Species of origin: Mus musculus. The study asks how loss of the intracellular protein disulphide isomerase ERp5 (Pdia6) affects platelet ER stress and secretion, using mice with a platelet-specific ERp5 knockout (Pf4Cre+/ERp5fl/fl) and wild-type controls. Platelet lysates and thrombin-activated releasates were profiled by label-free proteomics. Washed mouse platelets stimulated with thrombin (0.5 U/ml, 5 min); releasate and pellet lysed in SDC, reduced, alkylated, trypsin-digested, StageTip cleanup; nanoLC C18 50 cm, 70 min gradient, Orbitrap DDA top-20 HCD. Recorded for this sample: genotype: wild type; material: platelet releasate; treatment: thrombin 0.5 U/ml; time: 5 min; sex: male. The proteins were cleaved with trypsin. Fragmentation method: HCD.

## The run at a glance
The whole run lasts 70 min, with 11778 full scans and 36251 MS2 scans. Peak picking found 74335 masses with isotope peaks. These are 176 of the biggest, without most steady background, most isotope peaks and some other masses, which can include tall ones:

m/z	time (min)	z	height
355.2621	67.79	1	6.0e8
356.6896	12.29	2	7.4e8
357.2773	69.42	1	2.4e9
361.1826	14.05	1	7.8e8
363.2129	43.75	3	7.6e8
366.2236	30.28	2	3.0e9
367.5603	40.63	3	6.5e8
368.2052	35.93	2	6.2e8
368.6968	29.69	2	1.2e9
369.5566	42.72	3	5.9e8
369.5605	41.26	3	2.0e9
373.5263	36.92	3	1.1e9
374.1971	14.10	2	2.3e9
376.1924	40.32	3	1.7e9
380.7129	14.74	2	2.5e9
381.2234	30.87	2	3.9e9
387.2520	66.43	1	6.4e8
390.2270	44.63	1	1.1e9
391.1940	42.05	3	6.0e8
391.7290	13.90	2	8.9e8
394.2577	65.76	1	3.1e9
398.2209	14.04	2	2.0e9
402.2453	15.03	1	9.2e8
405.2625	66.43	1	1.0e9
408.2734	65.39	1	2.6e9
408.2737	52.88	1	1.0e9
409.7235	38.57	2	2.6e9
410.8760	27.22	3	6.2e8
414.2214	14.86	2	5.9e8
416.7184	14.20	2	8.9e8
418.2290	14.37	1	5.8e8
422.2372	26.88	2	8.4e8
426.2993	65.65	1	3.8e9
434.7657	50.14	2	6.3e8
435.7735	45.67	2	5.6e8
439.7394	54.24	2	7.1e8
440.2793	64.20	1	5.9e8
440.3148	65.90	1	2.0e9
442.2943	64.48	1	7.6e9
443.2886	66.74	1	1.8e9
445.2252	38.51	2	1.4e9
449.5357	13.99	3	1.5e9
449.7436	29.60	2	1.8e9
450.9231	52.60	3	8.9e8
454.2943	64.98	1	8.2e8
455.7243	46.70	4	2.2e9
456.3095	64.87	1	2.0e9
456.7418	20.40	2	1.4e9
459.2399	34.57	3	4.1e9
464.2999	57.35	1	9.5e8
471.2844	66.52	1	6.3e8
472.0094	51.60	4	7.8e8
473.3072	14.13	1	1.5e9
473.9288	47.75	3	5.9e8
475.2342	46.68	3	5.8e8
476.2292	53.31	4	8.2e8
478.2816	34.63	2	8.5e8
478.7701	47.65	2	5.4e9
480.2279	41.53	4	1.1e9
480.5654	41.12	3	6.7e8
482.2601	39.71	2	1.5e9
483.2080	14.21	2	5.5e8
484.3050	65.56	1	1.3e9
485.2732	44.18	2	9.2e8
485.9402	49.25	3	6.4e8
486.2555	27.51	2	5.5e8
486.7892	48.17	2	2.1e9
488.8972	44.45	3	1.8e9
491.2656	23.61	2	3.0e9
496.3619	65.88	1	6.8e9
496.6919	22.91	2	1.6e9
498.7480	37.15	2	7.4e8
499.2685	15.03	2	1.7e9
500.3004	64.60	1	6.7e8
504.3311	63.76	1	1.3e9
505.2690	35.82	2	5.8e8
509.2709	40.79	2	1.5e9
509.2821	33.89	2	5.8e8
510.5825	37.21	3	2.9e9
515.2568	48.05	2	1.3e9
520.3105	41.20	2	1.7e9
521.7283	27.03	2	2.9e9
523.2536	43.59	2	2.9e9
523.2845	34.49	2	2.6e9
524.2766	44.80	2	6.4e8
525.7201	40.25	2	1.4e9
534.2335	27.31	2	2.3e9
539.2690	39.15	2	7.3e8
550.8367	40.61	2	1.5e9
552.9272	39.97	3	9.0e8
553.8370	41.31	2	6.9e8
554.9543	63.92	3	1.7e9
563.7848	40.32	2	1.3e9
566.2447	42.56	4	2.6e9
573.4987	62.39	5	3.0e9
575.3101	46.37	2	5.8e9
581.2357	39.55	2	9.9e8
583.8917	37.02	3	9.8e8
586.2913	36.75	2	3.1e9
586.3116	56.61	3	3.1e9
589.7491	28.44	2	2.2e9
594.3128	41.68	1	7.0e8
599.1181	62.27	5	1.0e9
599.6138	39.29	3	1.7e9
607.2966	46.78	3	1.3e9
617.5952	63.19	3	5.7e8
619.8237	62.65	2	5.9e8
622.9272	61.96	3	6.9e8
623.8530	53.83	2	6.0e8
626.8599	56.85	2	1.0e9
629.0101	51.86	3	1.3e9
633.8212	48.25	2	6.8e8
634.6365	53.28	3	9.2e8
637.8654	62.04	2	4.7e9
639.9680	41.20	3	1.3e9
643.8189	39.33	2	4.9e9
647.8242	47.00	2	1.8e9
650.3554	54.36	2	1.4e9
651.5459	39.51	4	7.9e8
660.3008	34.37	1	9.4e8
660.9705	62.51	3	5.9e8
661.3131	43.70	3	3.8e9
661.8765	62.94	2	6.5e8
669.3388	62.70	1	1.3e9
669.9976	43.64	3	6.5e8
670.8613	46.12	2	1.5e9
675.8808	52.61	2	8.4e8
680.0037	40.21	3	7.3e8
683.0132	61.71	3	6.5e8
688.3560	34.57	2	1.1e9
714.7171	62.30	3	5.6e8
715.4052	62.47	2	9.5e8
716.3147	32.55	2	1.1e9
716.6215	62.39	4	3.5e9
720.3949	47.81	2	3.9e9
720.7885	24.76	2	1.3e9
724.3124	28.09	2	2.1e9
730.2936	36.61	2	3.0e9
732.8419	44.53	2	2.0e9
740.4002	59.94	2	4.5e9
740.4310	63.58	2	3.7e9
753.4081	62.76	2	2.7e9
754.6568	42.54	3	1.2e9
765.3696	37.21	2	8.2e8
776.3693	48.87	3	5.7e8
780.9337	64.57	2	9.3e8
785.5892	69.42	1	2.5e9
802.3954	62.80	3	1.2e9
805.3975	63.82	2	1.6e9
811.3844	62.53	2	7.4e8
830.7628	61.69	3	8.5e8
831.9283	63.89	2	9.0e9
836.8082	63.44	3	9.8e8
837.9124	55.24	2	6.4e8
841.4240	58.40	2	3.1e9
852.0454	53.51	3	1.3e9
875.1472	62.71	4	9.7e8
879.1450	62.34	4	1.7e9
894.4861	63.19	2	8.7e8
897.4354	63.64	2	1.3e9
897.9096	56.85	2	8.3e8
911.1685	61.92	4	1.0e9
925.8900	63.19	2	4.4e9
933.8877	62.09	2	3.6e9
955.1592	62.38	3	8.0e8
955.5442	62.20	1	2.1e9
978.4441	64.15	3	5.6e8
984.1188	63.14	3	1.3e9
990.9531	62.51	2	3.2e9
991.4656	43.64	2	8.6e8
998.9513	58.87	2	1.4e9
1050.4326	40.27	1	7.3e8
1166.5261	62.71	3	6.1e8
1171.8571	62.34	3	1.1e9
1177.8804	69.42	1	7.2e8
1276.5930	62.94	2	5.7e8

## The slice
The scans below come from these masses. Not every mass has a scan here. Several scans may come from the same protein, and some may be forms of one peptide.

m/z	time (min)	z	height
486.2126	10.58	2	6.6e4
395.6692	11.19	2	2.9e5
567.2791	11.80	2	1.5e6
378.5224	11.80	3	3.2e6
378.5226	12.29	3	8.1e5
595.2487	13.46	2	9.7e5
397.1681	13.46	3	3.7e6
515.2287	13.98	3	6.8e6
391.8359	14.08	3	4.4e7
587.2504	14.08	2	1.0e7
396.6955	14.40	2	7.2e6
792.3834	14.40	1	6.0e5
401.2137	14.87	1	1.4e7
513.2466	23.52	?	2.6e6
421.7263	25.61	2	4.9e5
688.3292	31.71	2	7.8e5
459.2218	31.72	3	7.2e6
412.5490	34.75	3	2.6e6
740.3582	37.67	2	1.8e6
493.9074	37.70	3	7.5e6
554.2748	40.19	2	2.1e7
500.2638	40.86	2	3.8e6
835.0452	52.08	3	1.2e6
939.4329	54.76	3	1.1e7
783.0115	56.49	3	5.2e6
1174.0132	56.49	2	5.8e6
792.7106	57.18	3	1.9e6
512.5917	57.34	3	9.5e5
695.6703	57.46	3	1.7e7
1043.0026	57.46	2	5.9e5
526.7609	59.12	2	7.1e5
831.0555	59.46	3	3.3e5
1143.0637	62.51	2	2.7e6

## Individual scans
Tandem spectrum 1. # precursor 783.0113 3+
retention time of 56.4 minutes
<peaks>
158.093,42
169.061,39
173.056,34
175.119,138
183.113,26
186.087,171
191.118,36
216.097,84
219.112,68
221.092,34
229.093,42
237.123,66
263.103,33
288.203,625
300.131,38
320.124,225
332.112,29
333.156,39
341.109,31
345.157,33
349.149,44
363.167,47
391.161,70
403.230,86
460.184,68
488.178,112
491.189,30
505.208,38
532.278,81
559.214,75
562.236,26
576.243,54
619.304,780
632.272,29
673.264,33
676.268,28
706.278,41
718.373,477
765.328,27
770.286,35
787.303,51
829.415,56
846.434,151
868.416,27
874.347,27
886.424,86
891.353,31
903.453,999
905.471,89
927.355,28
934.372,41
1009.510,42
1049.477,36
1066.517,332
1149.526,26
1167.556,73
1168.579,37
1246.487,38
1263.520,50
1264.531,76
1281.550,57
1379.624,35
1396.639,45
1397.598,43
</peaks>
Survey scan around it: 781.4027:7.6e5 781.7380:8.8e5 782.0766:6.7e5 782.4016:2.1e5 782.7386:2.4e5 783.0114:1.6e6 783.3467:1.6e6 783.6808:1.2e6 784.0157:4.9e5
Sequence: GDFANANNFDNTYGQVSEDLR - 0.99
Protein: Fibrinogen alpha chain (Fga, E9PV24)
Matched peaks: 158.093 (y1-17), 173.056 (b2), 175.119 (y1), 186.087 (internal AN), 191.118 (internal FA-28), 216.097 (internal NT), 219.112 (internal FA), 221.092 (internal YG), 229.093 (internal NN), 263.103 (internal DF), 288.203 (y2), 300.131 (internal NAN), 320.124 (b3), 333.156 (internal FAN), 349.149 (internal YGQ), 363.167 (a4), 391.161 (b4), 403.230 (y3), 488.178 (b5-17), 491.189 (internal NNFD), 505.208 (b5), 532.278 (y4), 559.214 (b6-17), 576.243 (b6), 619.304 (y5), 673.264 (b7-17), 718.373 (y6), 787.303 (b8-17), 846.434 (y7), 886.424 (y8-17), 903.453 (y8), 934.372 (b9-17), 1066.517 (y9), 1167.556 (y10), 1396.639 (y12)

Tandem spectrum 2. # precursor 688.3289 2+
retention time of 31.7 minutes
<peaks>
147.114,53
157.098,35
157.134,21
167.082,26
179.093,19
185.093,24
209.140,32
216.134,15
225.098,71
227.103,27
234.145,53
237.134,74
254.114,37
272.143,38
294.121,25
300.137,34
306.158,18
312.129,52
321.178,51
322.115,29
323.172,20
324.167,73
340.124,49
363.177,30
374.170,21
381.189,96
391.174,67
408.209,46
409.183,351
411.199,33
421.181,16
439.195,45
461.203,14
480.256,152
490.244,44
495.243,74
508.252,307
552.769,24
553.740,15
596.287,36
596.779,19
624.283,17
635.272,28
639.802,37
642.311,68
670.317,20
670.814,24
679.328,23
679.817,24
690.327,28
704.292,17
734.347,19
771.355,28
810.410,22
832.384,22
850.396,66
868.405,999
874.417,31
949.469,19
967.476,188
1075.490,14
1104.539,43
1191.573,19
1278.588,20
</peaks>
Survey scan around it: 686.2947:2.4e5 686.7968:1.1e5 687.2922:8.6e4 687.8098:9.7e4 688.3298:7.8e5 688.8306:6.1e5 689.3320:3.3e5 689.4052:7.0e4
Sequence: PSSHVPEFSSSSK - 0.99
Protein: Fibrinogen alpha chain (Fga, E9PV24)
Matched peaks: 147.114 (y1), 157.098 (a2), 167.082 (b2-18), 185.093 (b2), 209.140 (internal HV-28), 216.134 (y2-18), 225.098 (internal SH), 227.103 (internal PE), 234.145 (y2), 237.134 (internal HV), 254.114 (b3-18), 294.121 (internal SSH-18), 306.158 (internal SHV-18), 312.129 (internal SSH), 321.178 (y3), 324.167 (internal SHV), 374.170 (internal PEF), 381.189 (a4), 391.174 (b4-18), 408.209 (y4), 409.183 (b4), 411.199 (internal SSHV), 461.203 (internal PEFS), 480.256 (a5), 490.244 (b5-18), 495.243 (y5), 508.252 (b5), 552.769 (y10(2+)), 596.287 (y11(2+)), 635.272 (internal PEFSSS), 639.802 (y12(2+)), 642.311 (y6), 679.328 (precursor-18(2+)), 679.817 (precursor-17(2+)), 734.347 (b7), 771.355 (y7), 850.396 (y8-18), 868.405 (y8), 949.469 (y9-18), 967.476 (y9), 1104.539 (y10), 1191.573 (y11), 1278.588 (y12)

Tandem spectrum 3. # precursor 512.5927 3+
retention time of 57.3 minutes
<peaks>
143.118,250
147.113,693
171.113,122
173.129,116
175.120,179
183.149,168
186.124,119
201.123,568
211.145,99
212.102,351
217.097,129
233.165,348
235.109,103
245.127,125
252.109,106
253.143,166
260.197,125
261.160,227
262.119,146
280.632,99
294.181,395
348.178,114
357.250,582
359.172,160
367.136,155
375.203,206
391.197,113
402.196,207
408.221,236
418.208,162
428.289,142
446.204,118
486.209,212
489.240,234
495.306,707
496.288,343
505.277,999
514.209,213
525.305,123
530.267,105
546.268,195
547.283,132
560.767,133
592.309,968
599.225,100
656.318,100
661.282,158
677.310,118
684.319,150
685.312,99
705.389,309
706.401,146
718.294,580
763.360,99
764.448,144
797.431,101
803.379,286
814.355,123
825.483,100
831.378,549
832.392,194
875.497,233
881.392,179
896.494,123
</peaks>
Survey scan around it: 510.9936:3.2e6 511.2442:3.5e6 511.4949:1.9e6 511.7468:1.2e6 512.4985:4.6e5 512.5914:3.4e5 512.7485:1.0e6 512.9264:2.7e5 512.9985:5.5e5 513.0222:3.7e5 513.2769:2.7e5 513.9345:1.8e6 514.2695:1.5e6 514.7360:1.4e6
Sequence: FDNHFGLISPNFK - 0.99
Protein: Fibrinogen alpha chain (Fga, E9PV24)
Matched peaks: 147.113 (y1), 235.109 (a2), 253.143 (y4(2+)), 294.181 (y2), 359.172 (internal PNF), 367.136 (internal DNH), 391.197 (y3-17), 408.221 (y3), 446.204 (internal SPNF), 486.209 (a4), 505.277 (y4), 514.209 (b4), 592.309 (y5), 705.389 (y6), 718.294 (b6), 803.379 (a7), 814.355 (b7-17), 831.378 (b7), 875.497 (y8)

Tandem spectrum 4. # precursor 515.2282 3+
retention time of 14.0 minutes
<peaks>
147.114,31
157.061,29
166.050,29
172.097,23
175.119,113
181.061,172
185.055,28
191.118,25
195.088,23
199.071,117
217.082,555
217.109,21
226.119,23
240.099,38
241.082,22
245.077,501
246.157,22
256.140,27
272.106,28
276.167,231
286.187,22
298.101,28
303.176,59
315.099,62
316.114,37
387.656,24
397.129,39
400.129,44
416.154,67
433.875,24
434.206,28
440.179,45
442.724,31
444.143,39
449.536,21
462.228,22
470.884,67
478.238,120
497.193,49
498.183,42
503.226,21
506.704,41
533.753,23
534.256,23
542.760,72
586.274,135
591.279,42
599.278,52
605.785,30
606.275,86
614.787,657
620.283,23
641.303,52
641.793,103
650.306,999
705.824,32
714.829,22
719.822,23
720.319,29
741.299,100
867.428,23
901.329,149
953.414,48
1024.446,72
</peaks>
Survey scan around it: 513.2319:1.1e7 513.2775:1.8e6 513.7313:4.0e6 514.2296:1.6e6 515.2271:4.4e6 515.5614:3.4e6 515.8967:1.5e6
Sequence: DEAGSEAHREGETR - 0.99
Protein: Fibrinogen alpha chain (Fga, E9PV24)
Matched peaks: 175.119 (y1), 217.082 (a2), 245.077 (b2), 276.167 (y2), 298.101 (b3-18), 316.114 (b3), 433.875 (y12(3+)), 434.206 (y7-17(2+)), 442.724 (y7(2+)), 462.228 (y4), 478.238 (y8(2+)), 533.753 (y9-18(2+)), 534.256 (y9-18(2+) M+1), 542.760 (y9(2+)), 586.274 (y10(2+)), 591.279 (y5), 605.785 (y11-18(2+)), 606.275 (y11-17(2+)), 614.787 (y11(2+)), 641.303 (y12-18(2+)), 641.793 (y12-17(2+)), 650.306 (y12(2+)), 705.824 (y13-18(2+)), 714.829 (y13(2+)), 953.414 (b9)

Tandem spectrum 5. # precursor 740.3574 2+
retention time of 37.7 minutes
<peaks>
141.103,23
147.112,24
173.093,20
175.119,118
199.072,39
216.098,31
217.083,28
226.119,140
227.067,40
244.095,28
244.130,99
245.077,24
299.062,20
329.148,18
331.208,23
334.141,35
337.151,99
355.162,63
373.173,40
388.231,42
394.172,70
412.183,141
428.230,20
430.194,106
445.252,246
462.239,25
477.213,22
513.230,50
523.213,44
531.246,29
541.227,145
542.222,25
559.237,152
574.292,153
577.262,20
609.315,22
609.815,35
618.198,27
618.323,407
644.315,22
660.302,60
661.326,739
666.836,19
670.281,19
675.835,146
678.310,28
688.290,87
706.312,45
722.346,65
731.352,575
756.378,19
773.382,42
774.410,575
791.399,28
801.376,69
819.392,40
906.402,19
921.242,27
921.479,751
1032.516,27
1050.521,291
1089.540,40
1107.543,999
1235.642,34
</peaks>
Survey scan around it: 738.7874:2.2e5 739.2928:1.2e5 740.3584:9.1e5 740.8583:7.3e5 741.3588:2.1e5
Sequence: EDKGEFLSEGGGVR - 0.99
Protein: Fibrinogen alpha chain (Fga, E9PV24)
Matched peaks: 175.119 (y1), 217.083 (a2), 227.067 (b2-18), 244.095 (internal EGG), 244.130 (internal DK), 245.077 (b2), 331.208 (y3), 334.141 (internal GEF), 355.162 (b3-18), 373.173 (b3), 388.231 (y4), 412.183 (b4-18), 428.230 (y5-17), 430.194 (b4), 445.252 (y5), 541.227 (b5-18), 559.237 (b5), 574.292 (y6), 609.315 (y12-18(2+)), 609.815 (y12-17(2+)), 618.323 (y12(2+)), 661.326 (y7), 666.836 (y13-18(2+)), 675.835 (y13(2+)), 678.310 (a6), 688.290 (b6-18), 706.312 (b6), 731.352 (precursor-18(2+)), 774.410 (y8), 791.399 (a7), 801.376 (b7-18), 819.392 (b7), 921.479 (y9), 1032.516 (y10-18), 1050.521 (y10), 1089.540 (y11-18), 1107.543 (y11), 1235.642 (y12)

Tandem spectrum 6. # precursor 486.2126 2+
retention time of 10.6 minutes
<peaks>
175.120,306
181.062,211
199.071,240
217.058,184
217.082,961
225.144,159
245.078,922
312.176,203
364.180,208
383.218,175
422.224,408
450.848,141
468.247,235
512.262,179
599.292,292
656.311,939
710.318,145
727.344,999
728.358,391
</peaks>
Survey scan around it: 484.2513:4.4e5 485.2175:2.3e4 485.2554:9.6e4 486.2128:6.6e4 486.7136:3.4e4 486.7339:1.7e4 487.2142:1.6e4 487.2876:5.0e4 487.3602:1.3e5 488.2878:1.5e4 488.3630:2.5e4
Against scan 4, this peptide measures about 572.25 Da lighter. The peaks in common include scan 4's b2 and y1. Moved by the same mass, divided by the ion's charge: scan 4's y12(2+) to 364.180 (y7(2+) here).
Sequence: DEAGSEAHR - 0.99
Protein: Fibrinogen alpha chain (Fga, E9PV24)
Matched peaks: 175.120 (y1), 217.082 (a2), 245.078 (b2), 312.176 (y2), 364.180 (y7(2+)), 383.218 (y3), 512.262 (y4), 599.292 (y5), 656.311 (y6), 710.318 (y7-17), 727.344 (y7)

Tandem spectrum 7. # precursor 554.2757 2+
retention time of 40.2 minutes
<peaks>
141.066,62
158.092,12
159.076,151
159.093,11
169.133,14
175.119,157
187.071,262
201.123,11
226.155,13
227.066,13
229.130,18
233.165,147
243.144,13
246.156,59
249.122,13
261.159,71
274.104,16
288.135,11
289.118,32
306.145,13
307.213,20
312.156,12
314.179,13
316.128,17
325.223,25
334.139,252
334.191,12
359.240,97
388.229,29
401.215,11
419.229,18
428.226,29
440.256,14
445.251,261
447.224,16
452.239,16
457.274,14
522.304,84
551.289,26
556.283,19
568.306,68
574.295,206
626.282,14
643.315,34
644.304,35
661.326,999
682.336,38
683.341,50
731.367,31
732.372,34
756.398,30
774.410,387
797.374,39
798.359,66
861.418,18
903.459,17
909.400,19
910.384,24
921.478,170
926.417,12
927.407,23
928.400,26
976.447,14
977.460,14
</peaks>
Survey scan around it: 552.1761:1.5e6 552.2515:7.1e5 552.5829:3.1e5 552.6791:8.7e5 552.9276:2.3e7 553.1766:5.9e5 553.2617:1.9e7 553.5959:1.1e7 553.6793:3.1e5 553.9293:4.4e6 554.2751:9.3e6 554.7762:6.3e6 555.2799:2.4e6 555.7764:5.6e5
Relative to scan 5, the neutral mass is about 372.16 Da lighter. The peaks in common include scan 5's y1, y4, y5, y6, y7, y8 and y9. Shifted by that mass: scan 5's b5 to 187.071 (b2 here), b6 to 334.139 (b3 here), b7 to 447.224 (b4 here).
Sequence: GEFLSEGGGVR - 0.99
Protein: Fibrinogen alpha chain (Fga, E9PV24)
Matched peaks: 158.092 (y1-17), 159.076 (a2), 175.119 (y1), 187.071 (b2), 201.123 (internal LS), 233.165 (internal FL-28), 261.159 (internal FL), 274.104 (internal SEG), 306.145 (a3), 314.179 (y3-17), 316.128 (b3-18), 334.139 (b3), 388.229 (y4), 419.229 (a4), 428.226 (y5-17), 445.251 (y5), 447.224 (b4), 452.239 (y9-18(2+)), 556.283 (y6-18), 574.295 (y6), 643.315 (y7-18), 644.304 (y7-17), 661.326 (y7), 756.398 (y8-18), 774.410 (y8), 921.478 (y9)
Likely also present: KPVDQYEDC[Carbamidomethyl]YLAR, 3+, precursor 552.92. Ions: 226.155 (b2), 246.156 (y2), 325.223 (b3), 359.240 (y3), 522.304 (y4), 568.306 (b5), 682.336 (y5), 731.367 (b6)

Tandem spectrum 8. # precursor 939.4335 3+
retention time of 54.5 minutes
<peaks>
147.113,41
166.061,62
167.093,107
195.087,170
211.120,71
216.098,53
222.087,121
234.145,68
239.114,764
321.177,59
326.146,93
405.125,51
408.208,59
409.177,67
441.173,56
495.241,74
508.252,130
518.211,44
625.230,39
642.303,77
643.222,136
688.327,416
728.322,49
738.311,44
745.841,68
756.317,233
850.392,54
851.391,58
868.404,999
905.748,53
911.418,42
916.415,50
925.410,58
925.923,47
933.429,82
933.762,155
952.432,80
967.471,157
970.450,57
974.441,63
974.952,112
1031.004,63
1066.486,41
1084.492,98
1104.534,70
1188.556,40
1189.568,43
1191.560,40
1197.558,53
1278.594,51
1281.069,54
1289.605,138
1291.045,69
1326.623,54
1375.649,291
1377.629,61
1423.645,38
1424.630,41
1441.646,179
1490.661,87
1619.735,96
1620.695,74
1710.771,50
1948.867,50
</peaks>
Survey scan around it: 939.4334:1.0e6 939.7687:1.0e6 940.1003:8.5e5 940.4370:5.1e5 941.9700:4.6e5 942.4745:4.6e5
Against scan 2, the neutral mass is about 1440.64 Da heavier. Recurring here: scan 2's y4, y5, y6, y8, y9, y10, y11 and y12. Moved by the same mass: scan 2's b5 to 1948.867 (b18 here).
Sequence: THSDSDILTNIEDPSSHVPEFSSSSK - 0.99
Protein: Fibrinogen alpha chain (Fga, E9PV24)
Matched peaks: 147.113 (y1), 211.120 (a2), 216.098 (internal TN), 234.145 (y2), 239.114 (b2), 321.177 (y3), 326.146 (b3), 405.125 (internal SDSD), 408.208 (y4), 441.173 (b4), 495.241 (y5), 508.252 (internal PSSHV), 642.303 (y6), 688.327 (y13(2+)), 728.322 (a7), 738.311 (b7-18), 745.841 (y14(2+)), 756.317 (b7), 850.392 (y8-18), 851.391 (b8-18), 868.404 (y8), 905.748 (y25(3+)), 916.415 (b17-18(2+)), 925.410 (b17(2+)), 933.429 (precursor-18(3+)), 933.762 (precursor-17(3+)), 952.432 (b9-18), 967.471 (y9), 970.450 (b9), 974.441 (y18(2+)), 974.952 (b18(2+)), 1031.004 (y19(2+)), 1066.486 (b10-18), 1084.492 (b10), 1104.534 (y10), 1188.556 (y22(2+)), 1191.560 (y11), 1278.594 (y12), 1281.069 (y24-17(2+)), 1289.605 (y24(2+)), 1326.623 (b12), 1375.649 (y13), 1423.645 (b13-18), 1424.630 (b13-17), 1441.646 (b13), 1490.661 (y14), 1619.735 (y15), 1948.867 (b18)

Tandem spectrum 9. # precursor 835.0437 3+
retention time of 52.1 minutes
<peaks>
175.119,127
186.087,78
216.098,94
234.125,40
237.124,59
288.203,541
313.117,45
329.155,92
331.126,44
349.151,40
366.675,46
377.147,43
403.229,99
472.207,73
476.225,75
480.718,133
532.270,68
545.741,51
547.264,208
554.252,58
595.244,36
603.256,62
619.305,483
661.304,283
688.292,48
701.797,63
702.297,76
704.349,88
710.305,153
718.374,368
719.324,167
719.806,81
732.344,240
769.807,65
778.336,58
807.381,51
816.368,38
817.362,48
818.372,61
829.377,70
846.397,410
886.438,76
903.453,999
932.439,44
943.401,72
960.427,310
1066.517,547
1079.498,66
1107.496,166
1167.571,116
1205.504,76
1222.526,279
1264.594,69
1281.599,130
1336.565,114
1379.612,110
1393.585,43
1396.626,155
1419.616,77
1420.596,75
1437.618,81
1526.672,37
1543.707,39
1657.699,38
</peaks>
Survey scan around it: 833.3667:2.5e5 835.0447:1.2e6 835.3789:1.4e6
Compared with scan 1, the neutral mass is about 156.10 Da heavier. Recurring here: that scan's y3, y4, y5, y6, y8, y9, y10 and y12. Moved by the same mass: scan 1's b2 to 329.155 (b3 here), b3 to 476.225 (b4 here), b4 to 547.264 (b5 here), b5 to 661.304 (b6 here), b6 to 732.344 (b7 here).
Sequence: RGDFANANNFDNTYGQVSEDLR - 0.99
Protein: Fibrinogen alpha chain (Fga, E9PV24)
Matched peaks: 175.119 (y1), 186.087 (internal AN), 216.098 (internal NT), 288.203 (y2), 313.117 (internal DNT-18), 329.155 (b3), 331.126 (internal DNT), 349.151 (internal YGQ), 366.675 (b7(2+)), 377.147 (internal NFD), 403.229 (y3), 472.207 (b9-17(2+)), 476.225 (b4), 480.718 (b9(2+)), 532.270 (y4), 545.741 (b10-17(2+)), 547.264 (b5), 554.252 (b10(2+)), 603.256 (b11-17(2+)), 619.305 (y5), 661.304 (b6), 704.349 (a7), 710.305 (b13-18(2+)), 718.374 (y6), 732.344 (b7), 829.377 (y14(2+)), 903.453 (y8), 932.439 (a9), 943.401 (b9-17), 960.427 (b9), 1066.517 (y9), 1079.498 (a10), 1107.496 (b10), 1167.571 (y10), 1205.504 (b11-17), 1222.526 (b11), 1281.599 (y11), 1336.565 (b12), 1379.612 (y12-17), 1396.626 (y12), 1419.616 (b13-18), 1420.596 (b13-17), 1437.618 (b13), 1526.672 (y13-17), 1543.707 (y13), 1657.699 (b15)

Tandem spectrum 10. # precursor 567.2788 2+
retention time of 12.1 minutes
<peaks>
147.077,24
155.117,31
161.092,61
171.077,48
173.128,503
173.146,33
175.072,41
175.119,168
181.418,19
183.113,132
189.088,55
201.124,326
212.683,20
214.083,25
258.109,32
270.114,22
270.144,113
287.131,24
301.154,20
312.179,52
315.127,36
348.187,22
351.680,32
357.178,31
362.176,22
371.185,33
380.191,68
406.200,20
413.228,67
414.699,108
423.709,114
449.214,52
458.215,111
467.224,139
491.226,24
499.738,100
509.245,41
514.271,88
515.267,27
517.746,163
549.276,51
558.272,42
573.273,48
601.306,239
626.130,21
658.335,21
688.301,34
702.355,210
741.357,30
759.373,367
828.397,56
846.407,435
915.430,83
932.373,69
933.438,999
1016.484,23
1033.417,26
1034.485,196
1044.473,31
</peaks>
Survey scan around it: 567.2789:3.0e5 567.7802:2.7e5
Sequence: VTSSGTSTTHR - 0.99
Protein: Fibrinogen alpha chain (Fga, E9PV24)
Matched peaks: 147.077 (internal SS-28), 161.092 (internal TS-28), 171.077 (internal TS-18), 173.128 (a2), 175.072 (internal SS), 175.119 (y1), 183.113 (b2-18), 189.088 (internal TS), 201.124 (b2), 270.144 (b3-18), 301.154 (y5(2+)), 312.179 (y2), 351.680 (y6(2+)), 357.178 (b4-18), 371.185 (y7-18(2+)), 380.191 (y7(2+)), 413.228 (y3), 414.699 (y8-18(2+)), 423.709 (y8(2+)), 458.215 (y9-18(2+)), 467.224 (y9(2+)), 514.271 (y4), 517.746 (y10(2+)), 558.272 (precursor-18(2+)), 601.306 (y5), 702.355 (y6), 741.357 (y7-18), 759.373 (y7), 828.397 (y8-18), 846.407 (y8), 915.430 (y9-18), 933.438 (y9), 1016.484 (y10-18), 1034.485 (y10)

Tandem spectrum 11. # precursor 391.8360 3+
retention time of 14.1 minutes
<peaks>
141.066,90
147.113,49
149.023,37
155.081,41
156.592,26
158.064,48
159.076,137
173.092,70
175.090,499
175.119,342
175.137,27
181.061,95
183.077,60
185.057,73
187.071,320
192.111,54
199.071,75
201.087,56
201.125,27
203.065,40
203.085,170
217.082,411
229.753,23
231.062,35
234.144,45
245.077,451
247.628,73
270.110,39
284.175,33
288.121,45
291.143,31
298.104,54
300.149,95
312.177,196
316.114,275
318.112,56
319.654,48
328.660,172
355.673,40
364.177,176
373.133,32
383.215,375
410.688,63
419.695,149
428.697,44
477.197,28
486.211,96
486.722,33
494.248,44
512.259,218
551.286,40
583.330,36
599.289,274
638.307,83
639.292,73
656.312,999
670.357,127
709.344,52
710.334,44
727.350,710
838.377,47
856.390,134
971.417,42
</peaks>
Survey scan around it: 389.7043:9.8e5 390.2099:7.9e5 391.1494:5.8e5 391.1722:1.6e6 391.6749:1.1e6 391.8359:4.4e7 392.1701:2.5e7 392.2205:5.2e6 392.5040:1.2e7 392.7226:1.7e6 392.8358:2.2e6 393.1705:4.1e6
Relative to scan 6, the neutral mass is about 202.08 Da heavier. Recurring here: that scan's y1, y2, y3, y4, y5, y6, y7 and y7(2+).
Sequence: MADEAGSEAHR - 0.99
Protein: Fibrinogen alpha chain (Fga, E9PV24)
Matched peaks: 156.592 (y2(2+)), 159.076 (internal AD-28), 173.092 (internal EA-28), 175.090 (a2), 175.119 (y1), 183.077 (internal EA-18), 187.071 (internal AD), 192.111 (y3(2+)), 199.071 (internal SE-18), 201.087 (internal EA), 203.085 (b2), 217.082 (internal SE), 245.077 (internal DE), 247.628 (y4-18(2+)), 270.110 (internal SEA-18), 288.121 (internal SEA), 291.143 (y5-18(2+)), 298.104 (internal ADE-18), 300.149 (y5(2+)), 312.177 (y2), 316.114 (internal ADE), 318.112 (b3), 319.654 (y6-18(2+)), 328.660 (y6(2+)), 364.177 (y7(2+)), 373.133 (internal DEAG), 383.215 (y3), 419.695 (y8-18(2+)), 428.697 (y8(2+)), 486.211 (y9(2+)), 494.248 (y4-18), 512.259 (y4), 599.289 (y5), 638.307 (y6-18), 656.312 (y6), 709.344 (y7-18), 727.350 (y7), 838.377 (y8-18), 856.390 (y8), 971.417 (y9)

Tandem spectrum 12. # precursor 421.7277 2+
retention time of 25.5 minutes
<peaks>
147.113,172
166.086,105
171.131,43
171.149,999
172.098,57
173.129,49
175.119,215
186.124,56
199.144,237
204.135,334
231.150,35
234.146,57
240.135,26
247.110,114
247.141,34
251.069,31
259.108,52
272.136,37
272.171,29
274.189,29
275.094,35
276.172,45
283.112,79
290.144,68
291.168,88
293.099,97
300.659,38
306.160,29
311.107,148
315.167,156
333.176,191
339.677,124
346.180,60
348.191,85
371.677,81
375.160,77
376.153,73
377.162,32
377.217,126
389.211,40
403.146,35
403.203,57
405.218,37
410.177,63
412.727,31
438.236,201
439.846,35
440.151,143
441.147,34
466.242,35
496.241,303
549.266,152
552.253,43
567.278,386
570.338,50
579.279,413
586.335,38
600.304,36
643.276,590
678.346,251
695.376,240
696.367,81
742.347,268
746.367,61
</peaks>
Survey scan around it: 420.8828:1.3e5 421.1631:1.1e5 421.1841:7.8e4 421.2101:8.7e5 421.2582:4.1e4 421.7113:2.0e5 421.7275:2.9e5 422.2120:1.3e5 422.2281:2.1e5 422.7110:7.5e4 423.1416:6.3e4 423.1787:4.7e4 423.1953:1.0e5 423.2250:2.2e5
Sequence: FKEFGSK - 0.90
Protein: Fibrinogen alpha chain (Fga, E9PV24)
Matched peaks: 147.113 (y1), 234.146 (y2), 276.172 (b2), 291.168 (y3), 339.677 (y6-17(2+)), 348.191 (y6(2+)), 377.217 (a3), 405.218 (b3), 412.727 (precursor-18(2+)), 438.236 (y4), 549.266 (y5-18), 567.278 (y5), 678.346 (y6-17), 695.376 (y6)

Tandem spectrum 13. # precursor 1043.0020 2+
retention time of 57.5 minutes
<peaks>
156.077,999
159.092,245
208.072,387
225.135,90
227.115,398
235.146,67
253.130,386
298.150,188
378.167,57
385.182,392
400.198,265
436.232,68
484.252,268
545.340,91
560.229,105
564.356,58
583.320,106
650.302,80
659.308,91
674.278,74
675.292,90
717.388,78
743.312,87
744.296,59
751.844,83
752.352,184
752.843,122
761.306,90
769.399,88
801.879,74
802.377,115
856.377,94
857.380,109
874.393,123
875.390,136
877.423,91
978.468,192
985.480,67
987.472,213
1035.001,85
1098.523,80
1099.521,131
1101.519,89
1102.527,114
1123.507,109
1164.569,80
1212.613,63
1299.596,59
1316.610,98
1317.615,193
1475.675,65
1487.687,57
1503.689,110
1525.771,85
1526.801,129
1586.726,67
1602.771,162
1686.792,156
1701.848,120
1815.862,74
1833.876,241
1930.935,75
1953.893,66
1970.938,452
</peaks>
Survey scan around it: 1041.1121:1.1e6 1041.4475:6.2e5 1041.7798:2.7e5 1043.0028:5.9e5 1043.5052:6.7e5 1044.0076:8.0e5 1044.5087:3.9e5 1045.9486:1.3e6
Sequence: no peptide assigned

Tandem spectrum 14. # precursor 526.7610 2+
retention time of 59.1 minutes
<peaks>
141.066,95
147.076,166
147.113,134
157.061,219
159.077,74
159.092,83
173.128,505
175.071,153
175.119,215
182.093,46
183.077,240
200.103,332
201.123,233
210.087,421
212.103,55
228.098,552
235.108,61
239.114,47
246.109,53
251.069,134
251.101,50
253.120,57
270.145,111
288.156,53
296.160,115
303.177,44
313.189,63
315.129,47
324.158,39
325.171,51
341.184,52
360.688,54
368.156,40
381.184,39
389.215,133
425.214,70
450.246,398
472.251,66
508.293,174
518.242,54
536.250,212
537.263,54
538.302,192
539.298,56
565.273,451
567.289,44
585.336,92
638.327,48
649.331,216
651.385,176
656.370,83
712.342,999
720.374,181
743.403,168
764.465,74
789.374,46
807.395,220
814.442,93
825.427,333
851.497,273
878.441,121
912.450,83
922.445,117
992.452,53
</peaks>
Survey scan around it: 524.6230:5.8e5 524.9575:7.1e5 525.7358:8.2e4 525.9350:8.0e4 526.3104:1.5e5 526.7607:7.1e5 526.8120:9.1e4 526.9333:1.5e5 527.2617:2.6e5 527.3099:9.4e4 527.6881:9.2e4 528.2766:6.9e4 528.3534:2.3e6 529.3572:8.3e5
Sequence: [Delta:H(2)C(2)]-NSLFDFQR - 0.90
Protein: Fibrinogen alpha chain (Fga, E9PV24)
Matched peaks: 141.066 (b1), 173.128 (internal SL-28), 175.119 (y1), 200.103 (a2), 201.123 (internal SL), 210.087 (b2-18), 228.098 (b2), 303.177 (y2), 313.189 (a3), 324.158 (b3-17), 341.184 (b3), 450.246 (y3), 565.273 (y4), 712.342 (y5), 825.427 (y6), 912.450 (y7)

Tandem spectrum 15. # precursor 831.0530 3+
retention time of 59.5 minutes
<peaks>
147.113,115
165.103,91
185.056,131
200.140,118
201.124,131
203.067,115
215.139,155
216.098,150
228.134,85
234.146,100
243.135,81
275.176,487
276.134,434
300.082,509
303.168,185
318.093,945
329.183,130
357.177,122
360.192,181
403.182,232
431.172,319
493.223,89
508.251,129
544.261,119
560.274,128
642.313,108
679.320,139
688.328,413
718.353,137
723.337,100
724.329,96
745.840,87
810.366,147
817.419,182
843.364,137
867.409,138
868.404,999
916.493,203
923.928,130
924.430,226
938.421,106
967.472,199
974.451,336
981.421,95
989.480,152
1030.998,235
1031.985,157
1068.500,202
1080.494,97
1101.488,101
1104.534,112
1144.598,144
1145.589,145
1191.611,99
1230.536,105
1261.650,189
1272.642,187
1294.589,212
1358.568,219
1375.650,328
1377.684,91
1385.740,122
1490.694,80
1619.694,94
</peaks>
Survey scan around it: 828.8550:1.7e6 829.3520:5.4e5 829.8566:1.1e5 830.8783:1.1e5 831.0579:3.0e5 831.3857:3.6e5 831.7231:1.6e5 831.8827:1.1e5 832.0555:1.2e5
Against scan 8, the neutral mass is about 325.14 Da lighter. The peaks in common include that scan's y8, y9, y10, y13, y13(2+), y14(2+), y18(2+) and y19(2+). Moved by the same mass: that scan's b7 to 431.172 (b4 here).
Sequence: DSDILTNIEDPSSHVPEFSSSSK - 0.99
Protein: Fibrinogen alpha chain (Fga, E9PV24)
Matched peaks: 147.113 (y1), 185.056 (b2-18), 200.140 (internal NI-28), 203.067 (b2), 215.139 (internal LT), 216.098 (internal TN), 228.134 (internal NI), 234.146 (y2), 243.135 (internal IE), 300.082 (b3-18), 303.168 (y3-18), 318.093 (b3), 329.183 (internal LTN), 357.177 (internal NIE), 403.182 (a4), 431.172 (b4), 508.251 (internal PSSHV), 544.261 (b5), 642.313 (y6), 679.320 (y13-18(2+)), 688.328 (y13(2+)), 745.840 (y14(2+)), 810.366 (y15(2+)), 868.404 (y8), 923.928 (y17(2+)), 924.430 (y17(2+) M+1), 967.472 (y9), 974.451 (y18(2+)), 1030.998 (y19(2+)), 1104.534 (y10), 1375.650 (y13), 1490.694 (y14)

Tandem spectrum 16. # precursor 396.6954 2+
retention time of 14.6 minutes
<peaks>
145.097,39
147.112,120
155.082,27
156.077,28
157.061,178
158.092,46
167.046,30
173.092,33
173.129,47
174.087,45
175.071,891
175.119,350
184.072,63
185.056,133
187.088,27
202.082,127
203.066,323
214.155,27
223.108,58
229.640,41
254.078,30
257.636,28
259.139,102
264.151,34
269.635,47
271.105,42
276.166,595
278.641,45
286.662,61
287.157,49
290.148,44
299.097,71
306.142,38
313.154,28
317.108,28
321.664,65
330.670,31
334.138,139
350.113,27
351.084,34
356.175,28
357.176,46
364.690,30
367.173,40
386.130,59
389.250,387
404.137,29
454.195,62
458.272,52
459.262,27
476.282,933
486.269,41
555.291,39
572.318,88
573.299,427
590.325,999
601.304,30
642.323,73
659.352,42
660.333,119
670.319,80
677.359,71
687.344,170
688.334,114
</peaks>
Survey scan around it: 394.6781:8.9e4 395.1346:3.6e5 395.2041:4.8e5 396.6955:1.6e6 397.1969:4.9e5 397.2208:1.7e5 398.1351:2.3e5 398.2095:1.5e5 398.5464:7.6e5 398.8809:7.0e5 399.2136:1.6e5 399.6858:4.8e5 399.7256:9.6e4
Sequence: DSNSLTR - 0.99
Protein: Fibrinogen alpha chain (Fga, E9PV24)
Matched peaks: 158.092 (y1-17), 174.087 (internal SN-28), 175.071 (a2), 175.119 (y1), 184.072 (internal SN-18), 185.056 (b2-18), 202.082 (internal SN), 203.066 (b2), 229.640 (y4-18(2+)), 259.139 (y2-17), 276.166 (y2), 286.662 (y5-18(2+)), 299.097 (b3-18), 317.108 (b3), 330.670 (y6-17(2+)), 386.130 (b4-18), 389.250 (y3), 404.137 (b4), 458.272 (y4-18), 476.282 (y4), 572.318 (y5-18), 573.299 (y5-17), 590.325 (y5), 659.352 (y6-18), 660.333 (y6-17), 677.359 (y6)

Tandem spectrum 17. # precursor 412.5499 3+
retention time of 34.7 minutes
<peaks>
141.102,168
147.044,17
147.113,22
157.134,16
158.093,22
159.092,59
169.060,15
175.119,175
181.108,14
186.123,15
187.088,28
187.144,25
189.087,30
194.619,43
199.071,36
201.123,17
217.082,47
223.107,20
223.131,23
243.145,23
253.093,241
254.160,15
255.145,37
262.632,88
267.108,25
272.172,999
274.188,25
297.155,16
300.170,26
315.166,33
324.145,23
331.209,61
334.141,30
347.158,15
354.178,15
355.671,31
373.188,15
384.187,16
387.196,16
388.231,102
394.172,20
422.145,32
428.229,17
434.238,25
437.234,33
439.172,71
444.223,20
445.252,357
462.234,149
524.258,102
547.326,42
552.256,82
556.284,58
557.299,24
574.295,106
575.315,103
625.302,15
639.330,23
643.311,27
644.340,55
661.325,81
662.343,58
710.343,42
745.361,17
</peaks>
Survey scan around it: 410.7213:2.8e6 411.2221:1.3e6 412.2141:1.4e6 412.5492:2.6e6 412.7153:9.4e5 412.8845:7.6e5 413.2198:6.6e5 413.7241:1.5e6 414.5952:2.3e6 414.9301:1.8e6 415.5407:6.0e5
Against scan 7, the neutral mass is about 128.09 Da heavier. Recurring here: scan 7's y1, y4, y5, y6 and y7. Moved by the same mass: that scan's b2 to 315.166 (b3 here), b3 to 462.234 (b4 here), b4 to 575.315 (b5 here).
Sequence: KGEFLSEGGGVR - 0.99
Protein: Fibrinogen alpha chain (Fga, E9PV24)
Matched peaks: 158.093 (y1-17), 175.119 (y1), 186.123 (b2), 194.619 (y4(2+)), 223.107 (b4-17(2+)), 223.131 (y5(2+)), 274.188 (y2), 297.155 (b3-18), 315.166 (b3), 331.209 (y3), 334.141 (internal GEF), 387.196 (b7-18(2+)), 388.231 (y4), 428.229 (y5-17), 434.238 (a4), 444.223 (b4-18), 445.252 (y5), 462.234 (b4), 547.326 (a5), 556.284 (y6-18), 574.295 (y6), 575.315 (b5), 643.311 (y7-18), 644.340 (b6-18), 661.325 (y7), 662.343 (b6)

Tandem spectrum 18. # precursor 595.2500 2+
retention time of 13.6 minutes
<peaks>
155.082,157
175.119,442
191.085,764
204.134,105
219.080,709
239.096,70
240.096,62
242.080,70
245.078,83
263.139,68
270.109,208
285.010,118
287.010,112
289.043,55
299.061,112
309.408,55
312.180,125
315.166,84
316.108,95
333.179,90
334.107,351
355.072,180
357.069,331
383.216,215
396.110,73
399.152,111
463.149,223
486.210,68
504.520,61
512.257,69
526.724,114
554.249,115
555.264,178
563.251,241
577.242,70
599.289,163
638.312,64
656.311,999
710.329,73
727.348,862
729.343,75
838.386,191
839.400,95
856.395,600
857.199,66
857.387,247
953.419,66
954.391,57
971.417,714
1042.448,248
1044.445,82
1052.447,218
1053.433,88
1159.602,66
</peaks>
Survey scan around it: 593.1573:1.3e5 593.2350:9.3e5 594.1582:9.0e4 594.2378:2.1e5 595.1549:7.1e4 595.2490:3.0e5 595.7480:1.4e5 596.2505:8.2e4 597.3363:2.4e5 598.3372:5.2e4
Relative to scan 11, this peptide measures about 16.00 Da heavier. The peaks in common include that scan's y3, y4, y5, y6, y7, y8, y9 and y9(2+). Shifted by that mass: that scan's b2 to 219.080, b3 to 334.107.
Sequence: M[Oxidation]ADEAGSEAHR - 0.99
Protein: Fibrinogen alpha chain (Fga, E9PV24)
Matched peaks: 155.082 (b2-64), 175.119 (y1), 191.085 (a2), 219.080 (b2), 245.078 (internal DE), 270.109 (b3-64), 312.180 (y2), 334.107 (b3), 383.216 (y3), 399.152 (b4-64), 463.149 (b4), 486.210 (y9(2+)), 512.257 (y4), 563.251 (precursor-64(2+)), 599.289 (y5), 656.311 (y6), 727.348 (y7), 838.386 (y8-18), 856.395 (y8), 954.391 (y9-17), 971.417 (y9), 1042.448 (y10)

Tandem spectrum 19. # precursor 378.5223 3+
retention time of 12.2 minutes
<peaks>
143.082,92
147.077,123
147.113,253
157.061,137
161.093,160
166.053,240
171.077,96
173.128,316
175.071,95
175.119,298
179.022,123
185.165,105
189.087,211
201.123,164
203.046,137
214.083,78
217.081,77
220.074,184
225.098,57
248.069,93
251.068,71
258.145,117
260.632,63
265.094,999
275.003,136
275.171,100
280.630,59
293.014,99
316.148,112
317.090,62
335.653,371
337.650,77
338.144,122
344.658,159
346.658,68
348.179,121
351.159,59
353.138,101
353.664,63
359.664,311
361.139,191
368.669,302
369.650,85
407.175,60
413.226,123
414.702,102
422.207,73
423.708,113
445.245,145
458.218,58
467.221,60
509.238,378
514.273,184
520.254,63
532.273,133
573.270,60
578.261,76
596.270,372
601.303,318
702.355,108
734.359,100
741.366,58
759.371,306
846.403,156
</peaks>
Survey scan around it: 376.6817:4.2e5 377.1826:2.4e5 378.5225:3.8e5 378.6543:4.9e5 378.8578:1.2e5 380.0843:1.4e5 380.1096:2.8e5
The same neutral mass as scan 10, at another charge and at about the same time. Shared peaks include scan 10's y3, y4, y5, y6, y7, y8, y8(2+) and y9(2+).
Sequence: VTSSGTSTTHR - 0.99
Protein: Fibrinogen alpha chain (Fga, E9PV24)
Matched peaks: 173.128 (a2), 175.119 (y1), 201.123 (b2), 413.226 (y3), 414.702 (y8-18(2+)), 423.708 (y8(2+)), 458.218 (y9-18(2+)), 467.221 (y9(2+)), 509.238 (y10-17(2+)), 514.273 (y4), 601.303 (y5), 702.355 (y6), 741.366 (y7-18), 759.371 (y7), 846.403 (y8)

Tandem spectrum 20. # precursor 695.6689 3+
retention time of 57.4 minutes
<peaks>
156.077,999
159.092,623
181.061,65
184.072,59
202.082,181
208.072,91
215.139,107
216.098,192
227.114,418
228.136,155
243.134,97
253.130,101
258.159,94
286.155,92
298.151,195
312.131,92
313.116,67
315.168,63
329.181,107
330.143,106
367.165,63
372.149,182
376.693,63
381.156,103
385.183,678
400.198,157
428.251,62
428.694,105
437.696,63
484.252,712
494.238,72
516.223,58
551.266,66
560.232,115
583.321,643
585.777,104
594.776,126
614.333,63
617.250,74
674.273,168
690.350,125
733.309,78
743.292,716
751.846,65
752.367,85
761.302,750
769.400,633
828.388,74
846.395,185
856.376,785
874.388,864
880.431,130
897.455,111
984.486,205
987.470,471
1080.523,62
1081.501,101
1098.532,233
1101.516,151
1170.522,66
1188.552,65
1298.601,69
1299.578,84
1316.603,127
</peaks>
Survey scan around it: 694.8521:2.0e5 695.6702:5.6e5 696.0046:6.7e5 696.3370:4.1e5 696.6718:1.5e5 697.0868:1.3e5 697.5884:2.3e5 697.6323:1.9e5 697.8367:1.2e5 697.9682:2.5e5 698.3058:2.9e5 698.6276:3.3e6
Sequence: unidentified

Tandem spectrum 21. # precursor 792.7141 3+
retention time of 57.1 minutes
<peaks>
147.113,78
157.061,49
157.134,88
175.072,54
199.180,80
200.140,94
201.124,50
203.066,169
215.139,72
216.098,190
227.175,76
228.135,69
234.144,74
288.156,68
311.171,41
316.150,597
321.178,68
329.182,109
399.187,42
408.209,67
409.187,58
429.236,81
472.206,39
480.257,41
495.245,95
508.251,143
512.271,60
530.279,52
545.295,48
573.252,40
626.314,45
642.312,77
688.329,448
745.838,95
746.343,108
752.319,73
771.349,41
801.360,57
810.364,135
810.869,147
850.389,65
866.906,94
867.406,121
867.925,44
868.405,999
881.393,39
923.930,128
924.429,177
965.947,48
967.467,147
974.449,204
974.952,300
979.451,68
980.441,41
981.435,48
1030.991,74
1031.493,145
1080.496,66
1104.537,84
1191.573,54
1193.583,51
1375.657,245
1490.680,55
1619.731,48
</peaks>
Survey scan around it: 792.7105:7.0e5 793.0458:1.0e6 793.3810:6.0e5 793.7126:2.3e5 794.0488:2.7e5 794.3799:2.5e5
Relative to scan 15, the neutral mass is about 115.02 Da lighter. Shared peaks include scan 15's y13, y13(2+), y14, y14(2+), y15(2+), y17(2+), y18(2+) and y19(2+). Shifted by that mass: scan 15's b4 to 316.150 (b3 here), b5 to 429.236 (b4 here).
Sequence: SDILTNIEDPSSHVPEFSSSSK - 0.99
Protein: Fibrinogen alpha chain (Fga, E9PV24)
Matched peaks: 147.113 (y1), 175.072 (a2), 199.180 (internal IL-28), 200.140 (internal NI-28), 203.066 (b2), 215.139 (internal LT), 216.098 (internal TN), 227.175 (internal IL), 228.135 (internal NI), 234.144 (y2), 288.156 (a3), 311.171 (internal LTN-18), 316.150 (b3), 321.178 (y3), 329.182 (internal LTN), 408.209 (y4), 409.187 (internal PSSH), 429.236 (b4), 472.206 (internal NIED), 495.245 (y5), 508.251 (internal PSSHV), 512.271 (b5-18), 530.279 (b5), 626.314 (b6-18), 642.312 (y6), 688.329 (y13(2+)), 745.838 (y14(2+)), 746.343 (b14-17(2+)), 771.349 (y7), 801.360 (y15-18(2+)), 810.364 (y15(2+)), 810.869 (y15(2+) M+1), 850.389 (y8-18), 866.906 (y16(2+)), 867.406 (y16(2+) M+1), 867.925 (b16(2+)), 868.405 (y8), 923.930 (y17(2+)), 924.429 (y17(2+) M+1), 965.947 (y18-17(2+)), 967.467 (y9), 974.449 (y18(2+)), 974.952 (y18(2+) M+1), 1030.991 (y19(2+)), 1031.493 (y19(2+) M+1), 1104.537 (y10), 1191.573 (y11), 1375.657 (y13), 1490.680 (y14), 1619.731 (y15)

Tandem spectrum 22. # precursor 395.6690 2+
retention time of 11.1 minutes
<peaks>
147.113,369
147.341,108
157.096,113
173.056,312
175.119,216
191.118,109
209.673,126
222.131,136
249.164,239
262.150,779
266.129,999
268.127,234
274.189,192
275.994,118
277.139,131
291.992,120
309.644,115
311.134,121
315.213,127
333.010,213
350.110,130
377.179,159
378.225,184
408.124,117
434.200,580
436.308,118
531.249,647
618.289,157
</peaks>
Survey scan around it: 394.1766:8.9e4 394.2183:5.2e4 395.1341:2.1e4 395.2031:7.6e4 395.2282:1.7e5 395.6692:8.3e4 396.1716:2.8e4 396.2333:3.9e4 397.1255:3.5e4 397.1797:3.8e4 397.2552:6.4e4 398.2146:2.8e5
Sequence: GDSPGDSR - 0.99
Protein: Fibrinogen alpha chain (Fga, E9PV24)
Matched peaks: 173.056 (b2), 175.119 (y1), 262.150 (y2), 266.129 (y5(2+)), 309.644 (y6(2+)), 377.179 (y3), 434.200 (y4), 531.249 (y5), 618.289 (y6)

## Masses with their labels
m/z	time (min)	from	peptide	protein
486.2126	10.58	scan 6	DEAGSEAHR	Fga
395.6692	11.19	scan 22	GDSPGDSR	Fga
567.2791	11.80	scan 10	VTSSGTSTTHR	Fga
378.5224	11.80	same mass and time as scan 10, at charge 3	VTSSGTSTTHR	Fga
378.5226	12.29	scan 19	VTSSGTSTTHR	Fga
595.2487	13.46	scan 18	M[Oxidation]ADEAGSEAHR	Fga
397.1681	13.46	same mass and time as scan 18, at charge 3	M[Oxidation]ADEAGSEAHR	Fga
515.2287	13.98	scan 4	DEAGSEAHREGETR	Fga
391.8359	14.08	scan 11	MADEAGSEAHR	Fga
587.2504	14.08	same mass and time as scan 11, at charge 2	MADEAGSEAHR	Fga
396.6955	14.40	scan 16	DSNSLTR	Fga
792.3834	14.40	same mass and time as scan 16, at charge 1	DSNSLTR	Fga
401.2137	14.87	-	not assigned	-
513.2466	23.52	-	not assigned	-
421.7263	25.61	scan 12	FKEFGSK	Fga
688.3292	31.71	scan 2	PSSHVPEFSSSSK	Fga
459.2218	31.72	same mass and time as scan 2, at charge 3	PSSHVPEFSSSSK	Fga
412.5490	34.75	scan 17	KGEFLSEGGGVR	Fga
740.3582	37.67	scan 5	EDKGEFLSEGGGVR	Fga
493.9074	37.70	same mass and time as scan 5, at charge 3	EDKGEFLSEGGGVR	Fga
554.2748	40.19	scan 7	GEFLSEGGGVR	Fga
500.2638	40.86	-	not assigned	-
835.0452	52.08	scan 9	RGDFANANNFDNTYGQVSEDLR	Fga
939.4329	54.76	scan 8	THSDSDILTNIEDPSSHVPEFSSSSK	Fga
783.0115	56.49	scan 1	GDFANANNFDNTYGQVSEDLR	Fga
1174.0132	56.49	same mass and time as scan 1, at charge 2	GDFANANNFDNTYGQVSEDLR	Fga
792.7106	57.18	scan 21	SDILTNIEDPSSHVPEFSSSSK	Fga
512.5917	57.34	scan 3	FDNHFGLISPNFK	Fga
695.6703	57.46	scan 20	not assigned	-
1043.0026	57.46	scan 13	not assigned	-
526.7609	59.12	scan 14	[Delta:H(2)C(2)]-NSLFDFQR	Fga
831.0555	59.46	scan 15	DSDILTNIEDPSSHVPEFSSSSK	Fga
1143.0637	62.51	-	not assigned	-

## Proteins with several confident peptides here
- Scans 1, 2, 3, 4, 5, 6, 7, 8, 9, 10, 11, 12, 14, 15, 16, 17, 18, 19, 21 and 22: 18 peptides of Fibrinogen alpha chain (Fga, E9PV24). These scans cover residues 23-36, 91-98, 102-108, 115-136, 273-280, 396-406, 468-511 and 525-540 of its 789 residues.